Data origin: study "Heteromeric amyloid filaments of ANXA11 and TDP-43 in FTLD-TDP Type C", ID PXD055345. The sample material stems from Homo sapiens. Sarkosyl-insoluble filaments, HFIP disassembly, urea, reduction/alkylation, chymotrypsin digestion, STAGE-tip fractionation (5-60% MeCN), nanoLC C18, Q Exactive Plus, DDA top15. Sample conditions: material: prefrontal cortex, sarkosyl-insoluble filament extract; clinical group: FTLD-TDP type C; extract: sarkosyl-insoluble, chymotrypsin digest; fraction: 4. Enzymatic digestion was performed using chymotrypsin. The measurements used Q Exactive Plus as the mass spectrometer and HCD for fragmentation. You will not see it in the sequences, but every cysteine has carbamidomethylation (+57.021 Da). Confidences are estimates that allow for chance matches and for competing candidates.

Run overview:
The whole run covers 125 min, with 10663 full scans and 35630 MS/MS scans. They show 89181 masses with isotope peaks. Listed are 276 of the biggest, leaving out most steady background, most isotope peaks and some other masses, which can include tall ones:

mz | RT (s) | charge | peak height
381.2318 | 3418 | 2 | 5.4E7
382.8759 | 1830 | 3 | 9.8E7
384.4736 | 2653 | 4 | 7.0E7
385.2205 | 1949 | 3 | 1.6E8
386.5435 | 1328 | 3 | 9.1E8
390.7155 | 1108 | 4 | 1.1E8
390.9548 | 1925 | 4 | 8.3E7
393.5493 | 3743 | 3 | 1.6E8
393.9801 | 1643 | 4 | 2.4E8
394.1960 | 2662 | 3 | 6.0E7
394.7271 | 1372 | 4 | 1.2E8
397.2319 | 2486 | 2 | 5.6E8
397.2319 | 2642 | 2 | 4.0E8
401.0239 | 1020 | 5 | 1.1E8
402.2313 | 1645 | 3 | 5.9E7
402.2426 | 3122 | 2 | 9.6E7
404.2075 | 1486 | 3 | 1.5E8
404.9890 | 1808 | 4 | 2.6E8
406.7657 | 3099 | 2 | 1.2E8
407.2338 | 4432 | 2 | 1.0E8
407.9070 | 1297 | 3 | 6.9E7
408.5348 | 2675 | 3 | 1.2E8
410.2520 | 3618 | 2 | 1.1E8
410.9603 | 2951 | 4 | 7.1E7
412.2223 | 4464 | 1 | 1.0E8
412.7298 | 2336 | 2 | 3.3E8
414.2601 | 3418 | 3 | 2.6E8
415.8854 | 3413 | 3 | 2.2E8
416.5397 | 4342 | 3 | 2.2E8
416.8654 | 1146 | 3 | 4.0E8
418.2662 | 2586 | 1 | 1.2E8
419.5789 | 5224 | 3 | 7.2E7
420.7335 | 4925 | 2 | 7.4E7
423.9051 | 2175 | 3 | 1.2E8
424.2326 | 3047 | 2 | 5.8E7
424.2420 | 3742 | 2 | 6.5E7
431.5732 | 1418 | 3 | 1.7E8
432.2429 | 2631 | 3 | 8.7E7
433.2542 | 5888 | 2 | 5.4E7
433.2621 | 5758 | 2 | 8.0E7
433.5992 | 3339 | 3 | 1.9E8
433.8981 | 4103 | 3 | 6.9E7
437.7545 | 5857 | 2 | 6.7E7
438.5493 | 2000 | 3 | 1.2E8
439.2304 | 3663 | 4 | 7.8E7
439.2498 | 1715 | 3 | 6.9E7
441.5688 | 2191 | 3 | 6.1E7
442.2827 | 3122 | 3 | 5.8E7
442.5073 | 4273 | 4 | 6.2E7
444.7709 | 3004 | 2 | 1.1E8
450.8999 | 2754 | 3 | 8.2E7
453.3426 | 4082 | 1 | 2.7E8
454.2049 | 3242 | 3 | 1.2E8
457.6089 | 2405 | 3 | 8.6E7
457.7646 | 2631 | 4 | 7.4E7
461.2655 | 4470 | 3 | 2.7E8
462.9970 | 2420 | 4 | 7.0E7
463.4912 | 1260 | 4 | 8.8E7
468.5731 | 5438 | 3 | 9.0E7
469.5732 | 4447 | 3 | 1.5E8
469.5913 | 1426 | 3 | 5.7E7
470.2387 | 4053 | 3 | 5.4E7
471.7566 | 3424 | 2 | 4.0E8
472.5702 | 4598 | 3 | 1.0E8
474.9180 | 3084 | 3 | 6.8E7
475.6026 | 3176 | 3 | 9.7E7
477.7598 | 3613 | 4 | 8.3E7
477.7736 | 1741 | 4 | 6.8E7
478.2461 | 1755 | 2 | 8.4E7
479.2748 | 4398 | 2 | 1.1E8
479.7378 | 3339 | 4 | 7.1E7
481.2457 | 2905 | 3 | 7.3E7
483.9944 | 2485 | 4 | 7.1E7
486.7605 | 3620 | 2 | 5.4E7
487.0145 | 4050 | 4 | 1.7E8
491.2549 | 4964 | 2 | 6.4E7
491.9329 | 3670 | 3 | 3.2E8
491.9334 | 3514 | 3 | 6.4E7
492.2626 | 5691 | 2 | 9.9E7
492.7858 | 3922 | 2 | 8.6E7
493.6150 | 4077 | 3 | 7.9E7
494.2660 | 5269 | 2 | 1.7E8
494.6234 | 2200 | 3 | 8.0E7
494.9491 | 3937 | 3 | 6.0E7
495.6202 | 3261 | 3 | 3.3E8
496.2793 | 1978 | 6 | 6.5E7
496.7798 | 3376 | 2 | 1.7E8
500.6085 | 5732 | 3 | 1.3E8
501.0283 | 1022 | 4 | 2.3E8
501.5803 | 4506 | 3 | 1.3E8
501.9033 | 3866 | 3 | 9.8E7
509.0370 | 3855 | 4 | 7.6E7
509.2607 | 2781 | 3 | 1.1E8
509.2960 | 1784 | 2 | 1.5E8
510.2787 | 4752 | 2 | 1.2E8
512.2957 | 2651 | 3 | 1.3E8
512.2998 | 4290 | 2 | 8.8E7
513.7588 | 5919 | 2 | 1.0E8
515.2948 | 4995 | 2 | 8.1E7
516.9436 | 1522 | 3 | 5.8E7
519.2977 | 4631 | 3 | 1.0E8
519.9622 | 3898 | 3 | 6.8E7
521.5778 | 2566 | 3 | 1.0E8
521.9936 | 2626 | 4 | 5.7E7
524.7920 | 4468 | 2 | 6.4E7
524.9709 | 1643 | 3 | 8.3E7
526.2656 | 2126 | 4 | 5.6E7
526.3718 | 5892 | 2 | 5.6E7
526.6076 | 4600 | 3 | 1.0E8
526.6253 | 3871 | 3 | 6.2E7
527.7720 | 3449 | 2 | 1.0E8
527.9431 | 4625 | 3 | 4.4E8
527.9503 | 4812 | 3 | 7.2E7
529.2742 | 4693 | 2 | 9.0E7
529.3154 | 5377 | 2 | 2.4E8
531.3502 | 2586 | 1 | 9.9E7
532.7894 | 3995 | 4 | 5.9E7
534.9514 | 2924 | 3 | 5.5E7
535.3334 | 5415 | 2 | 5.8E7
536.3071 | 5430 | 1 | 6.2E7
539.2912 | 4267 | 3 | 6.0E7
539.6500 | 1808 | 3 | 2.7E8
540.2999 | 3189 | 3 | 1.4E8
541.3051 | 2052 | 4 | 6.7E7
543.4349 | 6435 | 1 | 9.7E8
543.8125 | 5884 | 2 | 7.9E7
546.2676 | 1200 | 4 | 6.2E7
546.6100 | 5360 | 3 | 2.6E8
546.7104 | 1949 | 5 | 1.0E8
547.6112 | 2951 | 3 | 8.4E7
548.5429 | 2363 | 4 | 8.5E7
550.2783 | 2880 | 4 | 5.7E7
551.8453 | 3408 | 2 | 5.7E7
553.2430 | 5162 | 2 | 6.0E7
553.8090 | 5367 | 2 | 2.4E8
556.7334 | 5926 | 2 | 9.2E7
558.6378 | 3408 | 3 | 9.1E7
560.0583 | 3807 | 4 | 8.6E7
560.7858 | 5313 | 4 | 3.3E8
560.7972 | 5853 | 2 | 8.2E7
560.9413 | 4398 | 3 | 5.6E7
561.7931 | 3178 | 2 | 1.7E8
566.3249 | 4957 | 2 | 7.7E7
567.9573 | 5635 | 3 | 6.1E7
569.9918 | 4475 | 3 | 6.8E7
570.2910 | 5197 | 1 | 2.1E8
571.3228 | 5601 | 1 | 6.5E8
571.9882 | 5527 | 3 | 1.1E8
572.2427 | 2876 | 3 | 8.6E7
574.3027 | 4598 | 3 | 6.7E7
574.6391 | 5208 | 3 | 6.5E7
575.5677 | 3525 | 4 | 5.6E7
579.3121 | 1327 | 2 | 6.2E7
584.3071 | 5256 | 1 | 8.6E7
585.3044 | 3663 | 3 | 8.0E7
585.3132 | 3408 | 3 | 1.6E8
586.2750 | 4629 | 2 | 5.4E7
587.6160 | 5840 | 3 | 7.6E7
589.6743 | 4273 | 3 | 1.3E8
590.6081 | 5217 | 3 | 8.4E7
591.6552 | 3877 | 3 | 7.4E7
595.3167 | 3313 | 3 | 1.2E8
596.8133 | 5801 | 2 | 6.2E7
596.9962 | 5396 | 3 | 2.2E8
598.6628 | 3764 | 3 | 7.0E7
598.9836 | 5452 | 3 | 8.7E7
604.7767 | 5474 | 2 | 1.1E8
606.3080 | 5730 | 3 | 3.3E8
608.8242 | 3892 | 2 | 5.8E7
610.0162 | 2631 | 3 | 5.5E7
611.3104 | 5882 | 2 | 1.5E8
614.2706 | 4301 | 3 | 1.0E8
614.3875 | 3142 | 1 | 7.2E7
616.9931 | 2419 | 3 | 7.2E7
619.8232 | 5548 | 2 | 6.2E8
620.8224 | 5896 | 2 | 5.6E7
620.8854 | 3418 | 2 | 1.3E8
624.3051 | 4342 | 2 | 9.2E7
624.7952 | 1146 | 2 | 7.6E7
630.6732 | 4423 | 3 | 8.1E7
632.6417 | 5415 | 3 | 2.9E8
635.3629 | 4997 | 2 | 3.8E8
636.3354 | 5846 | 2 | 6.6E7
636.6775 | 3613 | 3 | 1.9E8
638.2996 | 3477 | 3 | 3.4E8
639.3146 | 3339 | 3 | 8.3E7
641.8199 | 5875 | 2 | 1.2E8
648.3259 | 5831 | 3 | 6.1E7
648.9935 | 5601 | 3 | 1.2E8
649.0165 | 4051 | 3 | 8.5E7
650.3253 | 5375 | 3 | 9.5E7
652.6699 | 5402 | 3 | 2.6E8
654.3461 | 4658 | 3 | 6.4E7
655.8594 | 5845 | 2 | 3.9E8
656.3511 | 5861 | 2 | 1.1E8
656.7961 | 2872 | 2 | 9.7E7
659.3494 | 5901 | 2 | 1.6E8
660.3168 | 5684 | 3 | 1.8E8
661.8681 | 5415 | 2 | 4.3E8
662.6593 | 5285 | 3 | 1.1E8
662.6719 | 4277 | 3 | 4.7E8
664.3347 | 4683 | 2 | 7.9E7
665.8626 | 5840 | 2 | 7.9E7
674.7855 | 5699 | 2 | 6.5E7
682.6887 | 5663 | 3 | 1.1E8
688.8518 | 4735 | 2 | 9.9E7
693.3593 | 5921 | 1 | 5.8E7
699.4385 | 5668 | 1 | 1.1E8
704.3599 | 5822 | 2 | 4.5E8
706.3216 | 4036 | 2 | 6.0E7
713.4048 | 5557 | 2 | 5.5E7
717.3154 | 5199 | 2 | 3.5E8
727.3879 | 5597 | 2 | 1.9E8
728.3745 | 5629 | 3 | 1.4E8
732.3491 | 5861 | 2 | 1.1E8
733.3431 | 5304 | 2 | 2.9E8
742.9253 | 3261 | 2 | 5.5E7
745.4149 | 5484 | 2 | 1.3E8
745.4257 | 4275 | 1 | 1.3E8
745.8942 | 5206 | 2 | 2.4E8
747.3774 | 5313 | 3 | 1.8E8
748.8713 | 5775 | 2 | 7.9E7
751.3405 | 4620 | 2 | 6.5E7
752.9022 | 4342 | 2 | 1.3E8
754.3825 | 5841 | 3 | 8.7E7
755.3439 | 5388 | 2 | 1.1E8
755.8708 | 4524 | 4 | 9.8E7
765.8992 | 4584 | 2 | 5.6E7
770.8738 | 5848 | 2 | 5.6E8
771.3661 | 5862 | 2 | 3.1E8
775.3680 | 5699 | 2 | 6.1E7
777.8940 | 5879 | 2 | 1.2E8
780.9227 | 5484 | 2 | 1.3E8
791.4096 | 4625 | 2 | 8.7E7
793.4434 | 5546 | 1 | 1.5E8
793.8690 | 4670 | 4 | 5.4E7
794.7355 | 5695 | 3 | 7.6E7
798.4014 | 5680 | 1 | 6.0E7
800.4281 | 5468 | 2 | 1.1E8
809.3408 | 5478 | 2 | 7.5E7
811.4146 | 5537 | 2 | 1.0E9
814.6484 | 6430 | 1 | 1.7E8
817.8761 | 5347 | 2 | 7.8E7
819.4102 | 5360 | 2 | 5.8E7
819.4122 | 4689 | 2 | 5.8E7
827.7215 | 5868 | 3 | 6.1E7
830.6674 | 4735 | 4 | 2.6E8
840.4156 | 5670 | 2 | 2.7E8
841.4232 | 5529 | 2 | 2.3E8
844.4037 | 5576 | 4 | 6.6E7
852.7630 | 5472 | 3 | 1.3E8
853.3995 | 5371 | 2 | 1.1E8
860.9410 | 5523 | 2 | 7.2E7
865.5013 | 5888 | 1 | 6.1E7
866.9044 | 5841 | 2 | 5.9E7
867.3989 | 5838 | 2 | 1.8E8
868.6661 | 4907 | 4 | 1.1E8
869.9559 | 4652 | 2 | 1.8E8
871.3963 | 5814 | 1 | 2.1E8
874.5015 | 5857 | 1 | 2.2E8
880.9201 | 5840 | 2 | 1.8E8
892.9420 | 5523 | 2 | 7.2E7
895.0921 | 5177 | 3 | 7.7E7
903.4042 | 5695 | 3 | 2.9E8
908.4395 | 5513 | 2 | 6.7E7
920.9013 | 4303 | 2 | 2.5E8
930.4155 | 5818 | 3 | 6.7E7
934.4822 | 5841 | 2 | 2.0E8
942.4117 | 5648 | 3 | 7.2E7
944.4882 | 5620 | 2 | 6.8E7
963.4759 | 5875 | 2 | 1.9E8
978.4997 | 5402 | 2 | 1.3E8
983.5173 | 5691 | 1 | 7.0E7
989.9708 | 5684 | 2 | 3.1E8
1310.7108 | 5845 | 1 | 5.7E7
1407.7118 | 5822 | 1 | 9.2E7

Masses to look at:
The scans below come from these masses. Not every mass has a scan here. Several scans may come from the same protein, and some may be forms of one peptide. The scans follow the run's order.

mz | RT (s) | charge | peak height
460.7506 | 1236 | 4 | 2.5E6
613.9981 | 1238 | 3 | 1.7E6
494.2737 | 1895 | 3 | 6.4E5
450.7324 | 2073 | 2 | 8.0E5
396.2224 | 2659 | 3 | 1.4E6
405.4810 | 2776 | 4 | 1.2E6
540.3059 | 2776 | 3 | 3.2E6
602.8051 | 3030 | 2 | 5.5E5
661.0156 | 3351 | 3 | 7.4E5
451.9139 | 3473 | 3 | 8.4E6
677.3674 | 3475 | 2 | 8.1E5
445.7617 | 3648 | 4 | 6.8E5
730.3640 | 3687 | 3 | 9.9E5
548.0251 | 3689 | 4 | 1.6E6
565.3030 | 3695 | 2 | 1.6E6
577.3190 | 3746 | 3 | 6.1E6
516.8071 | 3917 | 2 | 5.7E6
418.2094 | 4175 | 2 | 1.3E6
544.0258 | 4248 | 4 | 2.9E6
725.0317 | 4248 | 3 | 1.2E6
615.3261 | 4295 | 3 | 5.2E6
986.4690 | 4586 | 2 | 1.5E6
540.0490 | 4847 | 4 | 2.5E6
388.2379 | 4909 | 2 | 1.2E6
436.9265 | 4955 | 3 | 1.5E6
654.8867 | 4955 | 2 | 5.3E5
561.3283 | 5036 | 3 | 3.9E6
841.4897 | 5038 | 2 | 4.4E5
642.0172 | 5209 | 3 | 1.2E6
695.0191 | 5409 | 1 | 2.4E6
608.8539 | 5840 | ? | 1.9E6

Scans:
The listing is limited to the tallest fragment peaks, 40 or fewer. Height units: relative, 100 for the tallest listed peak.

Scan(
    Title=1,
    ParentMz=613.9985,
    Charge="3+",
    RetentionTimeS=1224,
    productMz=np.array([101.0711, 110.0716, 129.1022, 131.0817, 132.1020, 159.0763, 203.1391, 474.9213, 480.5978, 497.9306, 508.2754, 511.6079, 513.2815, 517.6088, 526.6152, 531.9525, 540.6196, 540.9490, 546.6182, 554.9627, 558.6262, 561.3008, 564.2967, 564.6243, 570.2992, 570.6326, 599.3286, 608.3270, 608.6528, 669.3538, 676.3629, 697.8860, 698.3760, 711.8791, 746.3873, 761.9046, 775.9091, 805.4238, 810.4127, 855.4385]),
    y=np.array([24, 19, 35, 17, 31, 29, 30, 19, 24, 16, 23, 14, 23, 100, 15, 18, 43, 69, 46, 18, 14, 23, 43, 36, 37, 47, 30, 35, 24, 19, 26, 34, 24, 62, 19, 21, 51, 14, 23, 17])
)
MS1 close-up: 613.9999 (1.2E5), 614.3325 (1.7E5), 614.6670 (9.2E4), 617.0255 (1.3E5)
Labelled peaks:
immonium Q	101.0711
y1+	132.1020
y2+	203.1391
b10-H2O++	513.2815
b12++	599.3286
p-NH3+++	608.3270
b14++	676.3629
b15++	711.8791
b16++	775.9091
b17-H2O++	810.4127
Peptide matches: {"RATGGNRTKTPGPGAQSAL": "90%"}
Protein: Small ribosomal subunit protein uS11 (RPS14, P62263)

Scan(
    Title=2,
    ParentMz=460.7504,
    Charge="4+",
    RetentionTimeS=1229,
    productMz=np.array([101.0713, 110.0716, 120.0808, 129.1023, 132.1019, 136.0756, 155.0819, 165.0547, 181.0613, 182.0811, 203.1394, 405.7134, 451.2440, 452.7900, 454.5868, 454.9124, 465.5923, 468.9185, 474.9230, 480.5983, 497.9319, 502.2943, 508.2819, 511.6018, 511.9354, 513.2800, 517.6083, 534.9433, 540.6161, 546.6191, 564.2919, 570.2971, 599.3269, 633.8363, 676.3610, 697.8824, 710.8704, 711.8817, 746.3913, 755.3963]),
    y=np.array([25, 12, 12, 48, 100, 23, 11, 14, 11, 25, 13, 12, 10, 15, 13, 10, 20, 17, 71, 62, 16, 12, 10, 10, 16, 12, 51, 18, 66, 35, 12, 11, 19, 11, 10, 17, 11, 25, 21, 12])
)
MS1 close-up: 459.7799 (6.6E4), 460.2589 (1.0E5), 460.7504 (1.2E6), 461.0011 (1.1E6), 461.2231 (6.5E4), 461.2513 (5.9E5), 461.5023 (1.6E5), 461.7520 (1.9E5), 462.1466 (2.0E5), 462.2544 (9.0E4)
Same neutral mass as scan 1, at another charge and at about the same time. The peaks in common include scan 1's b12++, b14++, b15++, y1+ and y2+.
Labelled peaks:
immonium Q	101.0713
y1+	132.1019
int PG	155.0819
y2+	203.1394
b14+++	451.2440
b15+++	474.9230
b10-H2O++	513.2800
b16+++	517.6083
b17+++	546.6191
b18+++	570.2971
b12++	599.3269
y13-NH3++	633.8363
b14++	676.3610
b15++	711.8817
Peptide matches: {"RATGGNRTKTPGPGAQSAL": "90%"}
Protein: Small ribosomal subunit protein uS11 (RPS14, P62263)

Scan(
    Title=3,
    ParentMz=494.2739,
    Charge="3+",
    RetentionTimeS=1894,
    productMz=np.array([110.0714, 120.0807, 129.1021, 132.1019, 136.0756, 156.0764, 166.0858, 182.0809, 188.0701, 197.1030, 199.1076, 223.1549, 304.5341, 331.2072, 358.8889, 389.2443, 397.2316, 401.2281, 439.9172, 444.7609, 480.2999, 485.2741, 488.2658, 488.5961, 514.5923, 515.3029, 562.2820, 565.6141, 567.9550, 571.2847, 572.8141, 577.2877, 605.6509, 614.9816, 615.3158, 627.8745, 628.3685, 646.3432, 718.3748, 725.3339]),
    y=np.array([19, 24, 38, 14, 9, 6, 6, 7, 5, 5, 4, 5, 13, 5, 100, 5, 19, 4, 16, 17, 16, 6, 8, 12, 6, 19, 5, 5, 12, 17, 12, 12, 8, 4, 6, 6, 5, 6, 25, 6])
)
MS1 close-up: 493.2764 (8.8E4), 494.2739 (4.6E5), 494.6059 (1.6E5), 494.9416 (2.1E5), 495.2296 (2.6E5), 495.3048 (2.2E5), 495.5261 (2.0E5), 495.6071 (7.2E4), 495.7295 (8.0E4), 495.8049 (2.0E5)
Labelled peaks: none
Peptide matches: unassigned

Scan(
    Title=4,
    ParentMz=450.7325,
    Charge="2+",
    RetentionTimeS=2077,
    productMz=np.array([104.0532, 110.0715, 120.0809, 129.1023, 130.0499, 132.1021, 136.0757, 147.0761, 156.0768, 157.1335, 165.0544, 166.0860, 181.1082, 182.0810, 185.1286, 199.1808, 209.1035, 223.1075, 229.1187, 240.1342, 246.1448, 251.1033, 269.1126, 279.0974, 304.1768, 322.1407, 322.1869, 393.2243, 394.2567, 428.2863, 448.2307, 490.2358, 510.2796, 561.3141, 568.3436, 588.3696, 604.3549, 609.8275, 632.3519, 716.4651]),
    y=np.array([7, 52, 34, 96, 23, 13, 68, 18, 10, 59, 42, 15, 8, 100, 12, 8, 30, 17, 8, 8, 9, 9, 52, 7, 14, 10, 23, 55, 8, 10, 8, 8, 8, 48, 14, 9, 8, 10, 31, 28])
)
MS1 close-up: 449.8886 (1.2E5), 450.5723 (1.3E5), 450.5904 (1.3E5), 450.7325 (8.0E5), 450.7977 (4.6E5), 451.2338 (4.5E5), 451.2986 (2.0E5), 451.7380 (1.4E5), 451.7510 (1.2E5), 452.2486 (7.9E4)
Labelled peaks:
immonium H	110.0715
immonium Y	136.0757
int AL-CO	157.1335
a2+	181.1082
y1+	182.0810
int AL	185.1286
b2+	209.1035
int APA	240.1342
y2-H2O+	251.1033
y2+	269.1126
b3-H2O+	304.1768
y3-H2O+	322.1407
b3+	322.1869
b4+	393.2243
b6+	561.3141
a7+	604.3549
b7+	632.3519
Peptide matches: {"HALAPAASY": "98%"}
Protein: RNA binding protein fox-1 homolog 2 (RBFOX2, O43251)

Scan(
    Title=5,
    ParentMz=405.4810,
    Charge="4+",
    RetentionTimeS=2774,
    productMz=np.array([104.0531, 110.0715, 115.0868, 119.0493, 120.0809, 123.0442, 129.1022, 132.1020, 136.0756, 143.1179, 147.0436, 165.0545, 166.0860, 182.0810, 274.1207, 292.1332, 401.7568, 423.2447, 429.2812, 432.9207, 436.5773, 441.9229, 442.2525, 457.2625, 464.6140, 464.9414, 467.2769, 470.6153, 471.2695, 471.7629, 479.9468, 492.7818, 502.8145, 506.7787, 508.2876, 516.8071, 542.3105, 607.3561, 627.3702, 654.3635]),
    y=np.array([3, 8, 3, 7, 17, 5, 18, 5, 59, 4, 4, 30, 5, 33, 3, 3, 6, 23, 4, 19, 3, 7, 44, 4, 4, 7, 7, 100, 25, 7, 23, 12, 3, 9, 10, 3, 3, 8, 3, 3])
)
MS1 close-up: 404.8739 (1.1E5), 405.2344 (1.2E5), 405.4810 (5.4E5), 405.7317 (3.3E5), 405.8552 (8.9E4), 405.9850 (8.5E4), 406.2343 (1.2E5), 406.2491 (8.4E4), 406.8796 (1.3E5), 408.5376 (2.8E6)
Labelled peaks:
immonium Y	136.0756
y1+	182.0810
b11+++	423.2447
b12+++	442.2525
b13+++	479.9468
b9++	506.7787
y4+	508.2876
y5+	607.3561
b12-NH3++	654.3635
Peptide matches: {"RTIVREEGAVRGLY": "90%"}
Protein: Mitochondrial coenzyme A transporter SLC25A42 (SLC25A42, Q86VD7)

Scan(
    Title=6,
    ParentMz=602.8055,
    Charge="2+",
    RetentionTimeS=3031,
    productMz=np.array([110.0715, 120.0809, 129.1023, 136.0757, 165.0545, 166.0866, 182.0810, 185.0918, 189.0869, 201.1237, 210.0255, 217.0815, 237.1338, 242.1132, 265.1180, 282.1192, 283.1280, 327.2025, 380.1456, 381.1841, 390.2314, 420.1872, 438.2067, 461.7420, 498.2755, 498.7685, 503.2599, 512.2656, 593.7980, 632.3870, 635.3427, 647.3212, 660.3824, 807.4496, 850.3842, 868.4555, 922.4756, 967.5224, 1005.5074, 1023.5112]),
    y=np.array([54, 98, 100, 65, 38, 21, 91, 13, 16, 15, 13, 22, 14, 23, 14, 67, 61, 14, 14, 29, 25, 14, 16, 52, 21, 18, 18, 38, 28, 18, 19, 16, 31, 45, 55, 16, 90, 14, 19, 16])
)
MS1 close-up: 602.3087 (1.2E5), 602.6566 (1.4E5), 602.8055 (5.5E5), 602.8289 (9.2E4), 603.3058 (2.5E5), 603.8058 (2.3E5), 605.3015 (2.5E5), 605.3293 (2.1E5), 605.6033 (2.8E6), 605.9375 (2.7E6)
Labelled peaks:
immonium F	120.0809
immonium Y	136.0757
y1+	182.0810
int DT-CO	189.0869
int DT	217.0815
y2-H2O+	265.1180
y2+	283.1280
y3-H2O+	380.1456
b7++	461.7420
b8-H2O++	503.2599
b8++	512.2656
p-H2O++	593.7980
a5+	632.3870
b5+	660.3824
b6+	807.4496
b7+	922.4756
b8-H2O+	1005.5074
Peptide matches: {"FKREVFDTY": "90%"}
Protein: Dihydroxyacetone phosphate acyltransferase (GNPAT, O15228)

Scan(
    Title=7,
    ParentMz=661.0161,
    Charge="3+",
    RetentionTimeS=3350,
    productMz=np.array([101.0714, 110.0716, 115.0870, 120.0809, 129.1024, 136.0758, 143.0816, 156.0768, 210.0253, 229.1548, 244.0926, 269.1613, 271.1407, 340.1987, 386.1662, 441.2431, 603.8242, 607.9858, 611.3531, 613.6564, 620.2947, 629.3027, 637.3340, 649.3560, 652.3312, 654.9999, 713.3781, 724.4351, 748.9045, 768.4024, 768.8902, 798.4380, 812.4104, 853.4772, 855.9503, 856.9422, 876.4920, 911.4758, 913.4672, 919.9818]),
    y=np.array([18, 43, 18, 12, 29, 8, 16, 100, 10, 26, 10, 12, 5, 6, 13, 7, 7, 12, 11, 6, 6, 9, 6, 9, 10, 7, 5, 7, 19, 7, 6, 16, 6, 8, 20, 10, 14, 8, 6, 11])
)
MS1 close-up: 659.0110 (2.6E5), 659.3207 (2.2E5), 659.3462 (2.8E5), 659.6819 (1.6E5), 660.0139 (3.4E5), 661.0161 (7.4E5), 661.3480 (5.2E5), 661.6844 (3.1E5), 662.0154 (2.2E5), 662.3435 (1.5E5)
Labelled peaks:
immonium Q	101.0714
immonium H	110.0716
a2+	115.0870
b2+	143.0816
y1+	156.0768
int QD	244.0926
y2+	269.1613
b3+	271.1407
y3+	340.1987
b4+	386.1662
y4+	441.2431
y6+	611.3531
y16+++	613.6564
b11-H2O++	620.2947
b11++	629.3027
y17+++	637.3340
y11++	649.3560
y12++	713.3781
y7+	724.4351
y13++	748.9045
y14++	798.4380
b15-H2O++	812.4104
y8+	853.4772
y15++	855.9503
b16++	856.9422
y16-NH3++	911.4758
y16++	919.9818
Peptide matches: {"AAQDVAQRCKELGITALH": "99%"}
Protein: Small ribosomal subunit protein uS11 (RPS14, P62263)

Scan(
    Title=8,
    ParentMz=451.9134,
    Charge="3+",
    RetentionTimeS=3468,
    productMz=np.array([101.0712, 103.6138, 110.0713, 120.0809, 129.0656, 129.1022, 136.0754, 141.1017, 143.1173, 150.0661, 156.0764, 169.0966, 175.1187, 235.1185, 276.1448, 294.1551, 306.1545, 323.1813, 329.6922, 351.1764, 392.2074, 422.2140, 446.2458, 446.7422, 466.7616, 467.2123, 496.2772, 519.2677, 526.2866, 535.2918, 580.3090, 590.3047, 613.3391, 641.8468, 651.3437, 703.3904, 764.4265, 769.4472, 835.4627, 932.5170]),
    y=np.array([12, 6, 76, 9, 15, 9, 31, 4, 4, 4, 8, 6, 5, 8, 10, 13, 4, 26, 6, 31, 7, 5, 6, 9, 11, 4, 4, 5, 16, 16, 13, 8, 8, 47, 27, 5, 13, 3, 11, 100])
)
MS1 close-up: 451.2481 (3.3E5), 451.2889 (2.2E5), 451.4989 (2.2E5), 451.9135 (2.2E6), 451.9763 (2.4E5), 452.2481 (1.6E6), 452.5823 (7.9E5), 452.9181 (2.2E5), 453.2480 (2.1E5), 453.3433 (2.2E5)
Labelled peaks:
a2+	101.0712
immonium H	110.0713
b2+	129.0656
immonium Y	136.0754
int PA-CO	141.1017
int PA	169.0966
int HP	235.1185
int GVH	294.1551
int HPA	306.1545
int GGVH	351.1764
b5+	422.2140
y8++	466.7616
b6+	519.2677
y9-H2O++	526.2866
y9++	535.2918
y4+	580.3090
b7+	590.3047
y11++	613.3391
y12++	641.8468
y5+	651.3437
b8+	703.3904
y6+	764.4265
y7+	835.4627
y8+	932.5170
Peptide matches: {"AGGVHPAIALREY": "99%"}
Protein: RNA-binding protein RO60 (RO60, P10155)

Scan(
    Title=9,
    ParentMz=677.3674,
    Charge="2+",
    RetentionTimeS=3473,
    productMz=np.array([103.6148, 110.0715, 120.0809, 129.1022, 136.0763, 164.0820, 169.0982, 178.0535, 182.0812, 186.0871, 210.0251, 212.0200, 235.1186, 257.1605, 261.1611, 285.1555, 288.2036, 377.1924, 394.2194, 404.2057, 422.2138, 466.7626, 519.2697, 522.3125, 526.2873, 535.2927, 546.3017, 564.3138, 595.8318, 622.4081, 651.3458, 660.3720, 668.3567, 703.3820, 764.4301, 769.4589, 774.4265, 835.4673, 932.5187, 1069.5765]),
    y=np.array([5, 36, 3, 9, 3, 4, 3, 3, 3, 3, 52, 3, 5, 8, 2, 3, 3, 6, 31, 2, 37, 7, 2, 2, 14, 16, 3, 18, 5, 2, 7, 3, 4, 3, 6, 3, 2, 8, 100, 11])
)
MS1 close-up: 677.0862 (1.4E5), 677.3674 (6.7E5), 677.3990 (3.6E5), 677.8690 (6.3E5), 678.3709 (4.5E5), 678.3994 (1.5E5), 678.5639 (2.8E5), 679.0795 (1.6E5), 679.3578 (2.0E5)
Same neutral mass as scan 8, in a different charge state and at about the same time. Shared peaks include scan 8's b6+, b8+, y5+, y6+, y7+, y8+, y8++ and y9++.
Labelled peaks:
immonium H	110.0715
immonium Y	136.0763
int PA	169.0982
y1+	182.0812
b3+	186.0871
int HP	235.1186
a4+	257.1605
b4+	285.1555
a5+	394.2194
b5-H2O+	404.2057
b5+	422.2138
y8++	466.7626
b6+	519.2697
b11++	522.3125
y9-H2O++	526.2873
y9++	535.2927
y5+	651.3458
p-H2O++	668.3567
b8+	703.3820
y6+	764.4301
b9+	774.4265
y7+	835.4673
y8+	932.5187
y9+	1069.5765
Peptide matches: {"AGGVHPAIALREY": "99%"}
Protein: RNA-binding protein RO60 (RO60, P10155)

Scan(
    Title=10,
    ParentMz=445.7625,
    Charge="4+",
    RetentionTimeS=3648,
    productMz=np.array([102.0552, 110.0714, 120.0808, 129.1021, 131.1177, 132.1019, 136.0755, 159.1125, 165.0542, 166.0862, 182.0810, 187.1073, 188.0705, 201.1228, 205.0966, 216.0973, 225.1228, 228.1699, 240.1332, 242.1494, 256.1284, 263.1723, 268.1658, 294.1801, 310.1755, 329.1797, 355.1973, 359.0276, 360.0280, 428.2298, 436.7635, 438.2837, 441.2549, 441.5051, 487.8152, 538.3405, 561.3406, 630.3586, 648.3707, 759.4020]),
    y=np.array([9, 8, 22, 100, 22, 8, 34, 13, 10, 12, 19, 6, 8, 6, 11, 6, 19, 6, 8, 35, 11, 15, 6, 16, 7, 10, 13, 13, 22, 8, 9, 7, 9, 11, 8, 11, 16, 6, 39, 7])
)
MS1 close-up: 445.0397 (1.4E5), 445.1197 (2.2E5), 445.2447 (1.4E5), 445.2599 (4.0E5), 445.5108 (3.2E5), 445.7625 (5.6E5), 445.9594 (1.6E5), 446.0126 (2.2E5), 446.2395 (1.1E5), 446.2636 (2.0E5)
Labelled peaks:
immonium E	102.0552
immonium Y	136.0755
y1+	182.0810
b2-H2O+	240.1332
y2+	310.1755
p-NH3++++	441.2549
p-NH3++++ 13C	441.5051
Peptide matches: {"KEKALSVETEKLLKY picked at isotope +1": "60%"}
Protein: RNA-binding protein RO60 (RO60, P10155), if the peptide is right

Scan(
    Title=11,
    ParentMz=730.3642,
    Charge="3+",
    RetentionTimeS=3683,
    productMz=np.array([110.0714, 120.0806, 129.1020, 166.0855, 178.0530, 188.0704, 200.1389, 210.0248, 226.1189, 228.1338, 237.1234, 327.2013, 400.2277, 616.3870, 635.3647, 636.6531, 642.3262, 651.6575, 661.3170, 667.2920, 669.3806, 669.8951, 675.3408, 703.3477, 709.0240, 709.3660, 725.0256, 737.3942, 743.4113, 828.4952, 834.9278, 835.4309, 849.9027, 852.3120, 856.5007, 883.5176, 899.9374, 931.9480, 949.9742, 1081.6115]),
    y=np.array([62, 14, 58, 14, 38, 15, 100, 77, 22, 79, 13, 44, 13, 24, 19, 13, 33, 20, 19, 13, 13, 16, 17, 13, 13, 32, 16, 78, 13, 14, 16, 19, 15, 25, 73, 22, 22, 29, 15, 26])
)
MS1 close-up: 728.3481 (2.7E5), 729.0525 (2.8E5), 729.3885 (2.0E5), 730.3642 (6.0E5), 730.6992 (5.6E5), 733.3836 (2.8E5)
Labelled peaks:
immonium H	110.0714
immonium F	120.0806
y1+	166.0855
a2+	200.1389
int PQ	226.1189
b2+	228.1338
y2+	237.1234
b3+	327.2013
y11++	667.2920
b11++	669.3806
p-CH4SO+++	709.0240
b6+	743.4113
b14++	834.9278
b14++ 13C	835.4309
y7+	852.3120
b7+	856.5007
b15-NH3++	899.9374
y15++	931.9480
b9+	1081.6115
Peptide matches: {"NLVPRYIPQKQSEDM(+15.99)HAF": "99%"}
Protein: Dihydroxyacetone phosphate acyltransferase (GNPAT, O15228)

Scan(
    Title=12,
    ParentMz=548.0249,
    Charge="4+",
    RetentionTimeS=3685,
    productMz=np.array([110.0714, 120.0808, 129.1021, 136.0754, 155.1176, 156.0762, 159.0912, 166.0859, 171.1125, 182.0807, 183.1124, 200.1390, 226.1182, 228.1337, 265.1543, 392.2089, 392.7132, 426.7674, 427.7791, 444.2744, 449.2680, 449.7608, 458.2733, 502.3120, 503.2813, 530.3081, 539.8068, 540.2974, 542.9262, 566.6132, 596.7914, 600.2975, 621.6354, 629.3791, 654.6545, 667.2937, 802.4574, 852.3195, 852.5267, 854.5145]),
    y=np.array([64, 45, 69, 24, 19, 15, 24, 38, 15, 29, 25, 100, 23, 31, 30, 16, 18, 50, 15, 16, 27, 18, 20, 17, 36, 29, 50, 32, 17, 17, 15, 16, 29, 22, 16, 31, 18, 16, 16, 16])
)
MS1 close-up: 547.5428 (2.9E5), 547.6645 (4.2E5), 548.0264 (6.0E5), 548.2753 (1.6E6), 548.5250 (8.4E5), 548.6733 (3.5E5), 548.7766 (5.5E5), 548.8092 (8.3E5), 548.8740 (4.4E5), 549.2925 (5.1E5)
The same neutral mass as scan 11, in a different charge state and at about the same time. The peaks in common include that scan's b2+, y1+, y7+ and y11++.
Labelled peaks:
immonium H	110.0714
immonium F	120.0808
immonium Y	136.0754
y1+	166.0859
a2+	200.1390
b2+	228.1337
int PRYI	530.3081
y15+++	621.6354
y16+++	654.6545
y11++	667.2937
y7+	852.3195
Peptide matches: {"NLVPRYIPQKQSEDM(+15.99)HAF": "90%"}
Protein: Dihydroxyacetone phosphate acyltransferase (GNPAT, O15228)

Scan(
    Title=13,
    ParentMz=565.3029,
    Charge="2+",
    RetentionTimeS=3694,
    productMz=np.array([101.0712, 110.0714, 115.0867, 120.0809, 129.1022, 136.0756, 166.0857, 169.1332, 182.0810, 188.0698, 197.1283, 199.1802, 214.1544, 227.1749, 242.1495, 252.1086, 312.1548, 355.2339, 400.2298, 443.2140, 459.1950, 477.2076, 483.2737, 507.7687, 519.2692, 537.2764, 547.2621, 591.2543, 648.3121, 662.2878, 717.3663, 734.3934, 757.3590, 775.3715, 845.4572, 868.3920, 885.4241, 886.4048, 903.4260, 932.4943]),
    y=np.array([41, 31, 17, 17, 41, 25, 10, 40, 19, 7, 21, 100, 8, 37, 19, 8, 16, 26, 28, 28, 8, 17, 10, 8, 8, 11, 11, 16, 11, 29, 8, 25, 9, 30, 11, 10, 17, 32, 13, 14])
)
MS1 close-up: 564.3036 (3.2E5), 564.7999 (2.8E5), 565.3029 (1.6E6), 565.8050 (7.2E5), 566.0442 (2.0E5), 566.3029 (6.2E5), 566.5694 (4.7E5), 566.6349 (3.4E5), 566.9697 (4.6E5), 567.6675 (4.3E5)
Labelled peaks:
immonium Q	101.0712
immonium H	110.0714
immonium Y	136.0756
y1+	182.0810
a2+	199.1802
int LQ-CO	214.1544
b2+	227.1749
int LQ	242.1495
int NH	252.1086
b3+	355.2339
y8-H2O++	443.2140
y4-H2O+	459.1950
y4+	477.2076
y5+	591.2543
y6+	662.2878
y7-H2O+	757.3590
y7+	775.3715
y8-H2O+	885.4241
y8-NH3+	886.4048
y8+	903.4260
Peptide matches: {"LLQLANHTGY": "99%"}
Protein: FUN14 domain-containing protein 2 (FUNDC2, Q9BWH2)

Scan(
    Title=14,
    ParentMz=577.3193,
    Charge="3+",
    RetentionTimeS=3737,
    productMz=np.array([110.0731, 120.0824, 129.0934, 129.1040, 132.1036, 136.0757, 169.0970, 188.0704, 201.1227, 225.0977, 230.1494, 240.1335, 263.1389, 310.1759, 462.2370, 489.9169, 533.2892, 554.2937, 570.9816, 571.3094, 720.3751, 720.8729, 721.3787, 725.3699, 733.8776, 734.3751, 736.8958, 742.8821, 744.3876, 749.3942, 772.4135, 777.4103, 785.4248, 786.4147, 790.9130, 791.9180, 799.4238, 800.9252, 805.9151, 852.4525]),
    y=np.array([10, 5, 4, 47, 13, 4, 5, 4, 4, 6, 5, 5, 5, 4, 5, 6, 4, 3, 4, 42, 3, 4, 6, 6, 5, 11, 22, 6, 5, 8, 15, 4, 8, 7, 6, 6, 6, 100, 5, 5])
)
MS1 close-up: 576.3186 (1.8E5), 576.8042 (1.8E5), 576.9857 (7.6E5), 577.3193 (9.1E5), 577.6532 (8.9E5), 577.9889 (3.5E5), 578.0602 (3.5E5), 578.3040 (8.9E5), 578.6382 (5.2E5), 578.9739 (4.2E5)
Labelled peaks:
immonium H	110.0731
immonium Y	136.0757
b2+	225.0977
y2+	310.1759
b9++	462.2370
b11++	554.2937
p-H2O+++	571.3094
b7-NH3+	720.3751
Peptide matches: {"SHLKPSSEGLAIVTKY": "90%"}
Protein: RNA-binding protein RO60 (RO60, P10155)

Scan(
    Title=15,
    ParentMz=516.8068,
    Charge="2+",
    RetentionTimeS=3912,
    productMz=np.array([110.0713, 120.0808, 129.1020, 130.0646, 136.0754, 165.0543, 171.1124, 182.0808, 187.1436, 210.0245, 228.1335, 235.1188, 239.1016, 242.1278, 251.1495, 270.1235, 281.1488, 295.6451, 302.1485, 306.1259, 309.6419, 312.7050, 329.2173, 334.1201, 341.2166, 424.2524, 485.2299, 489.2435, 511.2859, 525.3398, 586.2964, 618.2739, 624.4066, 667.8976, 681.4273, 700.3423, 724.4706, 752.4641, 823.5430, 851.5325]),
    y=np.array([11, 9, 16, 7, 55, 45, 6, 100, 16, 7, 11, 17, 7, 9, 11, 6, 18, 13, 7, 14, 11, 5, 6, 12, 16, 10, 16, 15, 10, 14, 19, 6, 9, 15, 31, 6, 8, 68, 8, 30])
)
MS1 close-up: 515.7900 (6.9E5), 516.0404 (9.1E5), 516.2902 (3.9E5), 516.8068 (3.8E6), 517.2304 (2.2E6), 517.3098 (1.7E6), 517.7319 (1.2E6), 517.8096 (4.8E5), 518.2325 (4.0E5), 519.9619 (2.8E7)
Labelled peaks:
immonium Y	136.0754
int AV	171.1124
y1+	182.0808
int VGA	228.1335
y2+	281.1488
b6++	312.7050
b3+	329.2173
b7++	341.2166
int PVVGA	424.2524
b5+	525.3398
b6+	624.4066
b7+	681.4273
a8+	724.4706
b8+	752.4641
a9+	823.5430
b9+	851.5325
Peptide matches: {"KLSPVVGAVY": "99%"}
Protein: RNA binding protein fox-1 homolog 2 (RBFOX2, O43251)

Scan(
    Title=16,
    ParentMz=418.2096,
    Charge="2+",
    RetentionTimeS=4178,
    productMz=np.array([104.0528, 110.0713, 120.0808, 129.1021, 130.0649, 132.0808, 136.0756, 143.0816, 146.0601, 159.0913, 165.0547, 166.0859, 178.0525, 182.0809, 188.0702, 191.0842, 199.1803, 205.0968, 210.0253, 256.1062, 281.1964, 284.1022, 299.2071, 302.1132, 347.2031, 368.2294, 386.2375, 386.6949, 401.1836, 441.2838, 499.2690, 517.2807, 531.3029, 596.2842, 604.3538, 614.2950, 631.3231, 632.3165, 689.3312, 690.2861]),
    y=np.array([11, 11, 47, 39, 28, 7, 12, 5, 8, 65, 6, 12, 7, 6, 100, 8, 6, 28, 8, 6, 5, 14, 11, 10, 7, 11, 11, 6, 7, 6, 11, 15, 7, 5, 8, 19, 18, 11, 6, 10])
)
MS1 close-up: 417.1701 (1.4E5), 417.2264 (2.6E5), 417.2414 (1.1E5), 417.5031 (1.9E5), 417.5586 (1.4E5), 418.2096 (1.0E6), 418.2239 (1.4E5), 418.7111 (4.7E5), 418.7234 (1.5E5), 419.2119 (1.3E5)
Labelled peaks:
immonium M	104.0528
immonium W	159.0913
y1+	205.0968
b3-H2O+	281.1964
b3+	299.2071
y2-NH3+	302.1132
b4-H2O+	368.2294
b4+	386.2375
b5-H2O+	499.2690
b5+	517.2807
b6-NH3+	614.2950
b6+	631.3231
y6-NH3+	690.2861
Peptide matches: {"KGLSMNW": "99%"}
Protein: Mitochondrial coenzyme A transporter SLC25A42 (SLC25A42, Q86VD7)

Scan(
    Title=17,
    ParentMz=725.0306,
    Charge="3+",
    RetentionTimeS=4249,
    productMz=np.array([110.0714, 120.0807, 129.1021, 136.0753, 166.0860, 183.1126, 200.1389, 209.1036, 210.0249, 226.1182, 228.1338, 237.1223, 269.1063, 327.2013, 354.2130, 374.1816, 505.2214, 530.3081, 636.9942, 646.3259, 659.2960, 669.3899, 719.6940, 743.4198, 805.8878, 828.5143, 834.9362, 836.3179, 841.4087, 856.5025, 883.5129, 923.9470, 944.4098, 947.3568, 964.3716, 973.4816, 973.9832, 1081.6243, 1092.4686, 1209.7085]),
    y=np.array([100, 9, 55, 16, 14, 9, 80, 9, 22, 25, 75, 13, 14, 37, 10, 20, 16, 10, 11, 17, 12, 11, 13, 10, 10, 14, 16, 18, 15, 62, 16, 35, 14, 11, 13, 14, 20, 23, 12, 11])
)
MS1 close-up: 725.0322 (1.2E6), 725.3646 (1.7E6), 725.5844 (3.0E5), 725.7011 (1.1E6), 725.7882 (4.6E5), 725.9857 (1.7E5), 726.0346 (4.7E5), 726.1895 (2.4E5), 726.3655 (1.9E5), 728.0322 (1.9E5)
Relative to scan 12, this peptide measures about 16.00 Da lighter. Shared peaks include that scan's b2+ and y1+. Moved by the same mass, divided by the ion's charge: that scan's y7+ to 836.3179, y11++ to 659.2960.
Labelled peaks:
immonium H	110.0714
immonium F	120.0807
immonium Y	136.0753
y1+	166.0860
a2+	200.1389
int HA	209.1036
int PQ	226.1182
b2+	228.1338
y2+	237.1223
int MH	269.1063
b3+	327.2013
int PQK	354.2130
y3+	374.1816
y4+	505.2214
int PRYI	530.3081
y11++	659.2960
b11++	669.3899
b6+	743.4198
b14++	834.9362
y7+	836.3179
b7+	856.5025
y15++	923.9470
y8-NH3+	947.3568
y16++	973.4816
y16++ 13C	973.9832
y9+	1092.4686
b10+	1209.7085
Peptide matches: {"NLVPRYIPQKQSEDMHAF": "99%"}
Protein: Dihydroxyacetone phosphate acyltransferase (GNPAT, O15228)

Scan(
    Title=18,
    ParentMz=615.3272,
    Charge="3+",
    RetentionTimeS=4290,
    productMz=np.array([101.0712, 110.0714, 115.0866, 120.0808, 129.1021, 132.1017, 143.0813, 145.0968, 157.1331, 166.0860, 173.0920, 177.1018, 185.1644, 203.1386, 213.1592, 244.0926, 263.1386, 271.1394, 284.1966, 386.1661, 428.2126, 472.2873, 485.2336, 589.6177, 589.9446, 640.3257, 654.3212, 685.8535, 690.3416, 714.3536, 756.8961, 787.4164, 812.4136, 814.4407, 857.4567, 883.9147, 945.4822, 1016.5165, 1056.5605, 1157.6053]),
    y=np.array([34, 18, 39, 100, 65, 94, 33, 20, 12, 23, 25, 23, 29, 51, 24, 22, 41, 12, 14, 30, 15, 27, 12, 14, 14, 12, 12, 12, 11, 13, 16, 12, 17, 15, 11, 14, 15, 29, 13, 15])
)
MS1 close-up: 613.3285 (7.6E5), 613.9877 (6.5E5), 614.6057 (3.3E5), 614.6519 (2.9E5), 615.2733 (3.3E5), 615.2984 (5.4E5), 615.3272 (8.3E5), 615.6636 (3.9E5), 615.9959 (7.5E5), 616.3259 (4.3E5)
Relative to scan 7, the neutral mass is about 137.07 Da lighter. Shared peaks include scan 7's b2+, b3+ and b4+. Shifted by that mass, divided by the ion's charge: that scan's y3+ to 203.1386 (y2+ here), y15++ to 787.4164 (y14++ here).
Labelled peaks:
immonium Q	101.0712
a2+	115.0866
y1+	132.1017
b2+	143.0813
y2+	203.1386
b3+	271.1394
int LGI	284.1966
b4+	386.1661
b5+	485.2336
b13++	714.3536
y14++	787.4164
b15-H2O++	812.4136
Peptide matches: {"AAQDVAQRCKELGITAL": "99%"}
Protein: Small ribosomal subunit protein uS11 (RPS14, P62263)

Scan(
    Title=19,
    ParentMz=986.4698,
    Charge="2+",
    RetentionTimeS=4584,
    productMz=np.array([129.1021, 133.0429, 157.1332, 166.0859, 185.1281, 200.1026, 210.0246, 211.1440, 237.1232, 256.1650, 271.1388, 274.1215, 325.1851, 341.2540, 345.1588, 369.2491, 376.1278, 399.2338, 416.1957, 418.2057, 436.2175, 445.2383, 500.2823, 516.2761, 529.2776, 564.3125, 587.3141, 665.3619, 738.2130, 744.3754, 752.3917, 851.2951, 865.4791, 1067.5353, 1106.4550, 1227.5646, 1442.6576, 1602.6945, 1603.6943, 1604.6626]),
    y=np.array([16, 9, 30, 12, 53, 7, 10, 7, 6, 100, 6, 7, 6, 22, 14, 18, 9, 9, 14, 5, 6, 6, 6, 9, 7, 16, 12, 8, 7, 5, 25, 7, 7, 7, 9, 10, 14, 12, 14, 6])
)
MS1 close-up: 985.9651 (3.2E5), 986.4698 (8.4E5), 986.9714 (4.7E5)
Labelled peaks:
immonium C(cam)	133.0429
a2+	157.1332
y1+	166.0859
b2+	185.1281
int QA	200.1026
y2+	237.1232
b3+	256.1650
int QAA	271.1388
int IC	274.1215
a4+	341.2540
int AIC	345.1588
b4+	369.2491
int CSQ	376.1278
int KQAA	399.2338
y4-H2O+	418.2057
y4+	436.2175
int STKQ	445.2383
b5+	529.2776
y5+	564.3125
y6+	665.3619
b7+	744.3754
y7+	752.3917
y8+	865.4791
y10+	1067.5353
b10+	1106.4550
y11+	1227.5646
y13+	1442.6576
y14+	1602.6945
y14+ 13C	1603.6943
Peptide matches: {"ALAICSQCSDISTKQAAF picked at isotope +1": "99%"}
Protein: RNA-binding protein RO60 (RO60, P10155)

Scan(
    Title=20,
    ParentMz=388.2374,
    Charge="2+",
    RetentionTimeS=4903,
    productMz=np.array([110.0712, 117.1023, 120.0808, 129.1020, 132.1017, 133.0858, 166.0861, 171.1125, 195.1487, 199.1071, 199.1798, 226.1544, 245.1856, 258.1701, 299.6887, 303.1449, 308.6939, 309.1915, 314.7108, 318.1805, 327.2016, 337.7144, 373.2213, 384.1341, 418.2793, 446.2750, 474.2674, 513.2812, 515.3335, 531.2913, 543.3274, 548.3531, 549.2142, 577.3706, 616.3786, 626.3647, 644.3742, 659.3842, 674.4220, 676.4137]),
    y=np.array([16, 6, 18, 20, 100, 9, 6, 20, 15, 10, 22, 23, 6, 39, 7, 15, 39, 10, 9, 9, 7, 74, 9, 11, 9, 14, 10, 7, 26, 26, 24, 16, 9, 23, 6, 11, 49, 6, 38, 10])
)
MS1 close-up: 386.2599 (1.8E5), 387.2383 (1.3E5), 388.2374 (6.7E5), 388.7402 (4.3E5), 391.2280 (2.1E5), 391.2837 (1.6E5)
Labelled peaks:
immonium F	120.0808
y1+	132.1017
a2+	171.1125
b2+	199.1071
int PK	226.1544
y2+	245.1856
b3-H2O+	309.1915
int FGL	318.1805
b3+	327.2016
y6++	337.7144
int PKF	373.2213
a4+	446.2750
b4+	474.2674
b5-H2O+	513.2812
b5+	531.2913
int PKFGL	543.3274
y5+	577.3706
a6+	616.3786
b6-H2O+	626.3647
b6+	644.3742
y6+	674.4220
Peptide matches: {"TPKFGLL": "99%"}
Protein: Dihydroxyacetone phosphate acyltransferase (GNPAT, O15228)

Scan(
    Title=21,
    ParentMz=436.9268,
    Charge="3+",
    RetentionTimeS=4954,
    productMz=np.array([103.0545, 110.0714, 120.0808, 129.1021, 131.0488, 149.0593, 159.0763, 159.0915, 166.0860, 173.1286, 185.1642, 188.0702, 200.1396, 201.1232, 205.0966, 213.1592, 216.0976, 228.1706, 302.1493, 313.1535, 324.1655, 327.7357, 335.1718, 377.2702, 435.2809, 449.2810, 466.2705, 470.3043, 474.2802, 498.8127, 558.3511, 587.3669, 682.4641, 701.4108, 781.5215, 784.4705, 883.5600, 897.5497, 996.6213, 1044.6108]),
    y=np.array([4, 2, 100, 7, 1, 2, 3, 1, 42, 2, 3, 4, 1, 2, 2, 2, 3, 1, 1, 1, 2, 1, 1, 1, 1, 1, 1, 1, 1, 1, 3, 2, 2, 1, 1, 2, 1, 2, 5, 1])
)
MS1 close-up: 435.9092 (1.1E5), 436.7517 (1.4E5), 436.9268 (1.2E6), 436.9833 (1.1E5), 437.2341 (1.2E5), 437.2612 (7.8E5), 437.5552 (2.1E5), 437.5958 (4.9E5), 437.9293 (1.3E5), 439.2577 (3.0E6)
Labelled peaks:
immonium F	120.0808
int TG	159.0763
y1+	166.0860
int VT-CO	173.1286
int VL-CO	185.1642
int VT	201.1232
int GF	205.0966
int VL	213.1592
int TGG	216.0976
b2+	228.1706
y2+	313.1535
b4+	470.3043
b10++	498.8127
b6+	682.4641
b7+	781.5215
b10+	996.6213
Peptide matches: {"VKKNVLVTGGFF": "99%"}
Protein: FUN14 domain-containing protein 2 (FUNDC2, Q9BWH2)

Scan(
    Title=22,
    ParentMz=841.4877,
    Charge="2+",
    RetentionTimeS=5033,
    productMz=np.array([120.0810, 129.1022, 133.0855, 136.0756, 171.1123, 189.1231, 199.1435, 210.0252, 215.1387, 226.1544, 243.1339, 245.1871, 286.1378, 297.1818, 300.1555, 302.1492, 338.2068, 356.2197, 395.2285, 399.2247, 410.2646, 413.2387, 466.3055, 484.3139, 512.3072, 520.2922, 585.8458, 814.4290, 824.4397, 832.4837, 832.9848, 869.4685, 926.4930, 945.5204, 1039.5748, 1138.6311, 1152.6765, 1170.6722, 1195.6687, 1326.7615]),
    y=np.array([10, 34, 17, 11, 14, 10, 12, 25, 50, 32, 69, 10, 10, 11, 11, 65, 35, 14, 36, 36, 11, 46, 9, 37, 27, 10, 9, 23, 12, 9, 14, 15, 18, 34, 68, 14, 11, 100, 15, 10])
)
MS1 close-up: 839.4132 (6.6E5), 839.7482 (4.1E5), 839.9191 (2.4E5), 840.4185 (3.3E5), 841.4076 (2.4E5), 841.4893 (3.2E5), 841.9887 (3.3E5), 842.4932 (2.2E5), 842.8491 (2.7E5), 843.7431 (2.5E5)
Labelled peaks:
int LG	171.1123
a2+	215.1387
int PK	226.1544
b2+	243.1339
y2+	245.1871
b3-H2O+	338.2068
b3+	356.2197
b4-H2O+	395.2285
b4+	413.2387
a5+	484.3139
b5+	512.3072
y11++	585.8458
p-H2O++	832.4837
p-NH3++	832.9848
y9+	945.5204
y11+	1170.6722
y13+	1326.7615
Peptide matches: {"ELLGVPKPKESTTGLL": "90%"}
Protein: Dihydroxyacetone phosphate acyltransferase (GNPAT, O15228)

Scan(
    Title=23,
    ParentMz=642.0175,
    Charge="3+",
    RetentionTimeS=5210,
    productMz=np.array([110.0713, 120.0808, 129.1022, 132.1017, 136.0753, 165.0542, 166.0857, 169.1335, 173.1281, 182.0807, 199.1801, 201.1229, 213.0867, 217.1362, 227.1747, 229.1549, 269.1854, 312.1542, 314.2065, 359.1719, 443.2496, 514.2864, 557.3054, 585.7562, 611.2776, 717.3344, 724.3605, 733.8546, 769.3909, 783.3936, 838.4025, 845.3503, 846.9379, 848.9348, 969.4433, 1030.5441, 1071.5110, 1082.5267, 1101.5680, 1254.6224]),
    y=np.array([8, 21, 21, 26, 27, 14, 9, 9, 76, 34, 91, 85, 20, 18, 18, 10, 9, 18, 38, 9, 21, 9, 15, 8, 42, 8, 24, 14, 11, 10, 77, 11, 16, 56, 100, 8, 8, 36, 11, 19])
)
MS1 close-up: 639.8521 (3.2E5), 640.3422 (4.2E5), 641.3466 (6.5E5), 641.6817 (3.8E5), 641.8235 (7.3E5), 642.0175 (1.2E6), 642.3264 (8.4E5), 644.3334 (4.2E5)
Labelled peaks:
y1+	132.1017
a2+	199.1801
b2+	227.1747
int PDV	312.1542
y4+	443.2496
y5+	514.2864
b15++	846.9379
y15++	848.9348
b9+	1071.5110
Peptide matches: {"LIGENCERVPKIAPDVL picked at isotope +1": "90%"}
Protein: AP-3 complex subunit beta-1 (AP3B1, O00203)

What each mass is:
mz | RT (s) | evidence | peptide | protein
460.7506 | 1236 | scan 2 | RATGGNRTKTPGPGAQSAL | RPS14
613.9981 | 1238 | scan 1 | RATGGNRTKTPGPGAQSAL | RPS14
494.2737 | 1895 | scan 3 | unassigned | -
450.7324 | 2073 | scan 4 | HALAPAASY | RBFOX2
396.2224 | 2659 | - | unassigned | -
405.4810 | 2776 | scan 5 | RTIVREEGAVRGLY | SLC25A42
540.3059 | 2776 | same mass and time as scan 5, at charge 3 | RTIVREEGAVRGLY | SLC25A42
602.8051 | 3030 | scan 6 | FKREVFDTY | GNPAT
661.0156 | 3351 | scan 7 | AAQDVAQRCKELGITALH | RPS14
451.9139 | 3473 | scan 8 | AGGVHPAIALREY | RO60
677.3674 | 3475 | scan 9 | AGGVHPAIALREY | RO60
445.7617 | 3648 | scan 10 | KEKALSVETEKLLKY picked at isotope +1 (uncertain) | RO60, if the peptide is right
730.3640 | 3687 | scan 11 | NLVPRYIPQKQSEDM(+15.99)HAF | GNPAT
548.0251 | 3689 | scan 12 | NLVPRYIPQKQSEDM(+15.99)HAF | GNPAT
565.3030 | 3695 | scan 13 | LLQLANHTGY | FUNDC2
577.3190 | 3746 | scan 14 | SHLKPSSEGLAIVTKY | RO60
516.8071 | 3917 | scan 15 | KLSPVVGAVY | RBFOX2
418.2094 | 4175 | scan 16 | KGLSMNW | SLC25A42
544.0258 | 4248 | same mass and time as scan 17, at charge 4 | NLVPRYIPQKQSEDMHAF | GNPAT
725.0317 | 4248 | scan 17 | NLVPRYIPQKQSEDMHAF | GNPAT
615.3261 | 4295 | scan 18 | AAQDVAQRCKELGITAL | RPS14
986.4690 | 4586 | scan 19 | ALAICSQCSDISTKQAAF picked at isotope +1 | RO60
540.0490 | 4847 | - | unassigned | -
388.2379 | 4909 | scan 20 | TPKFGLL | GNPAT
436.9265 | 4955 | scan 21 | VKKNVLVTGGFF | FUNDC2
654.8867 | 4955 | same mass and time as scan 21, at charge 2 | VKKNVLVTGGFF | FUNDC2
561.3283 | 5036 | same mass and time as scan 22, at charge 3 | ELLGVPKPKESTTGLL | GNPAT
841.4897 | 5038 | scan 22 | ELLGVPKPKESTTGLL | GNPAT
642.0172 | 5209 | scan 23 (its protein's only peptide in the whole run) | LIGENCERVPKIAPDVL picked at isotope +1 | AP3B1 (rests on one peptide)
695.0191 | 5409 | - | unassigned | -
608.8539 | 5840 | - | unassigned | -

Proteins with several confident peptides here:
- Scans 1, 2, 7 and 18: 3 peptides of Small ribosomal subunit protein uS11 (RPS14, P62263). These scans cover residues 77-94 and 98-116 of its 151 residues.
- Scans 4 and 15: 2 peptides of RNA binding protein fox-1 homolog 2 (RBFOX2, O43251). These scans cover residues 214-223 and 363-371 of its 390 residues.
- Scans 5 and 16: 2 peptides of Mitochondrial coenzyme A transporter SLC25A42 (SLC25A42, Q86VD7). These scans cover residues 272-292 of its 318 residues.
- Scans 6, 11, 12, 17, 20 and 22: 4 peptides of Dihydroxyacetone phosphate acyltransferase (GNPAT, O15228). These scans cover residues 254-260, 268-276, 296-311 and 348-365 of its 680 residues.
- Scans 8, 9, 14 and 19: 3 peptides of RNA-binding protein RO60 (RO60, P10155). These scans cover residues 95-112, 186-201 and 474-486 of its 538 residues. Scan 10 may belong here too.
- Scans 13 and 21: 2 peptides of FUN14 domain-containing protein 2 (FUNDC2, Q9BWH2). These scans cover residues 118-127 and 169-180 of its 189 residues.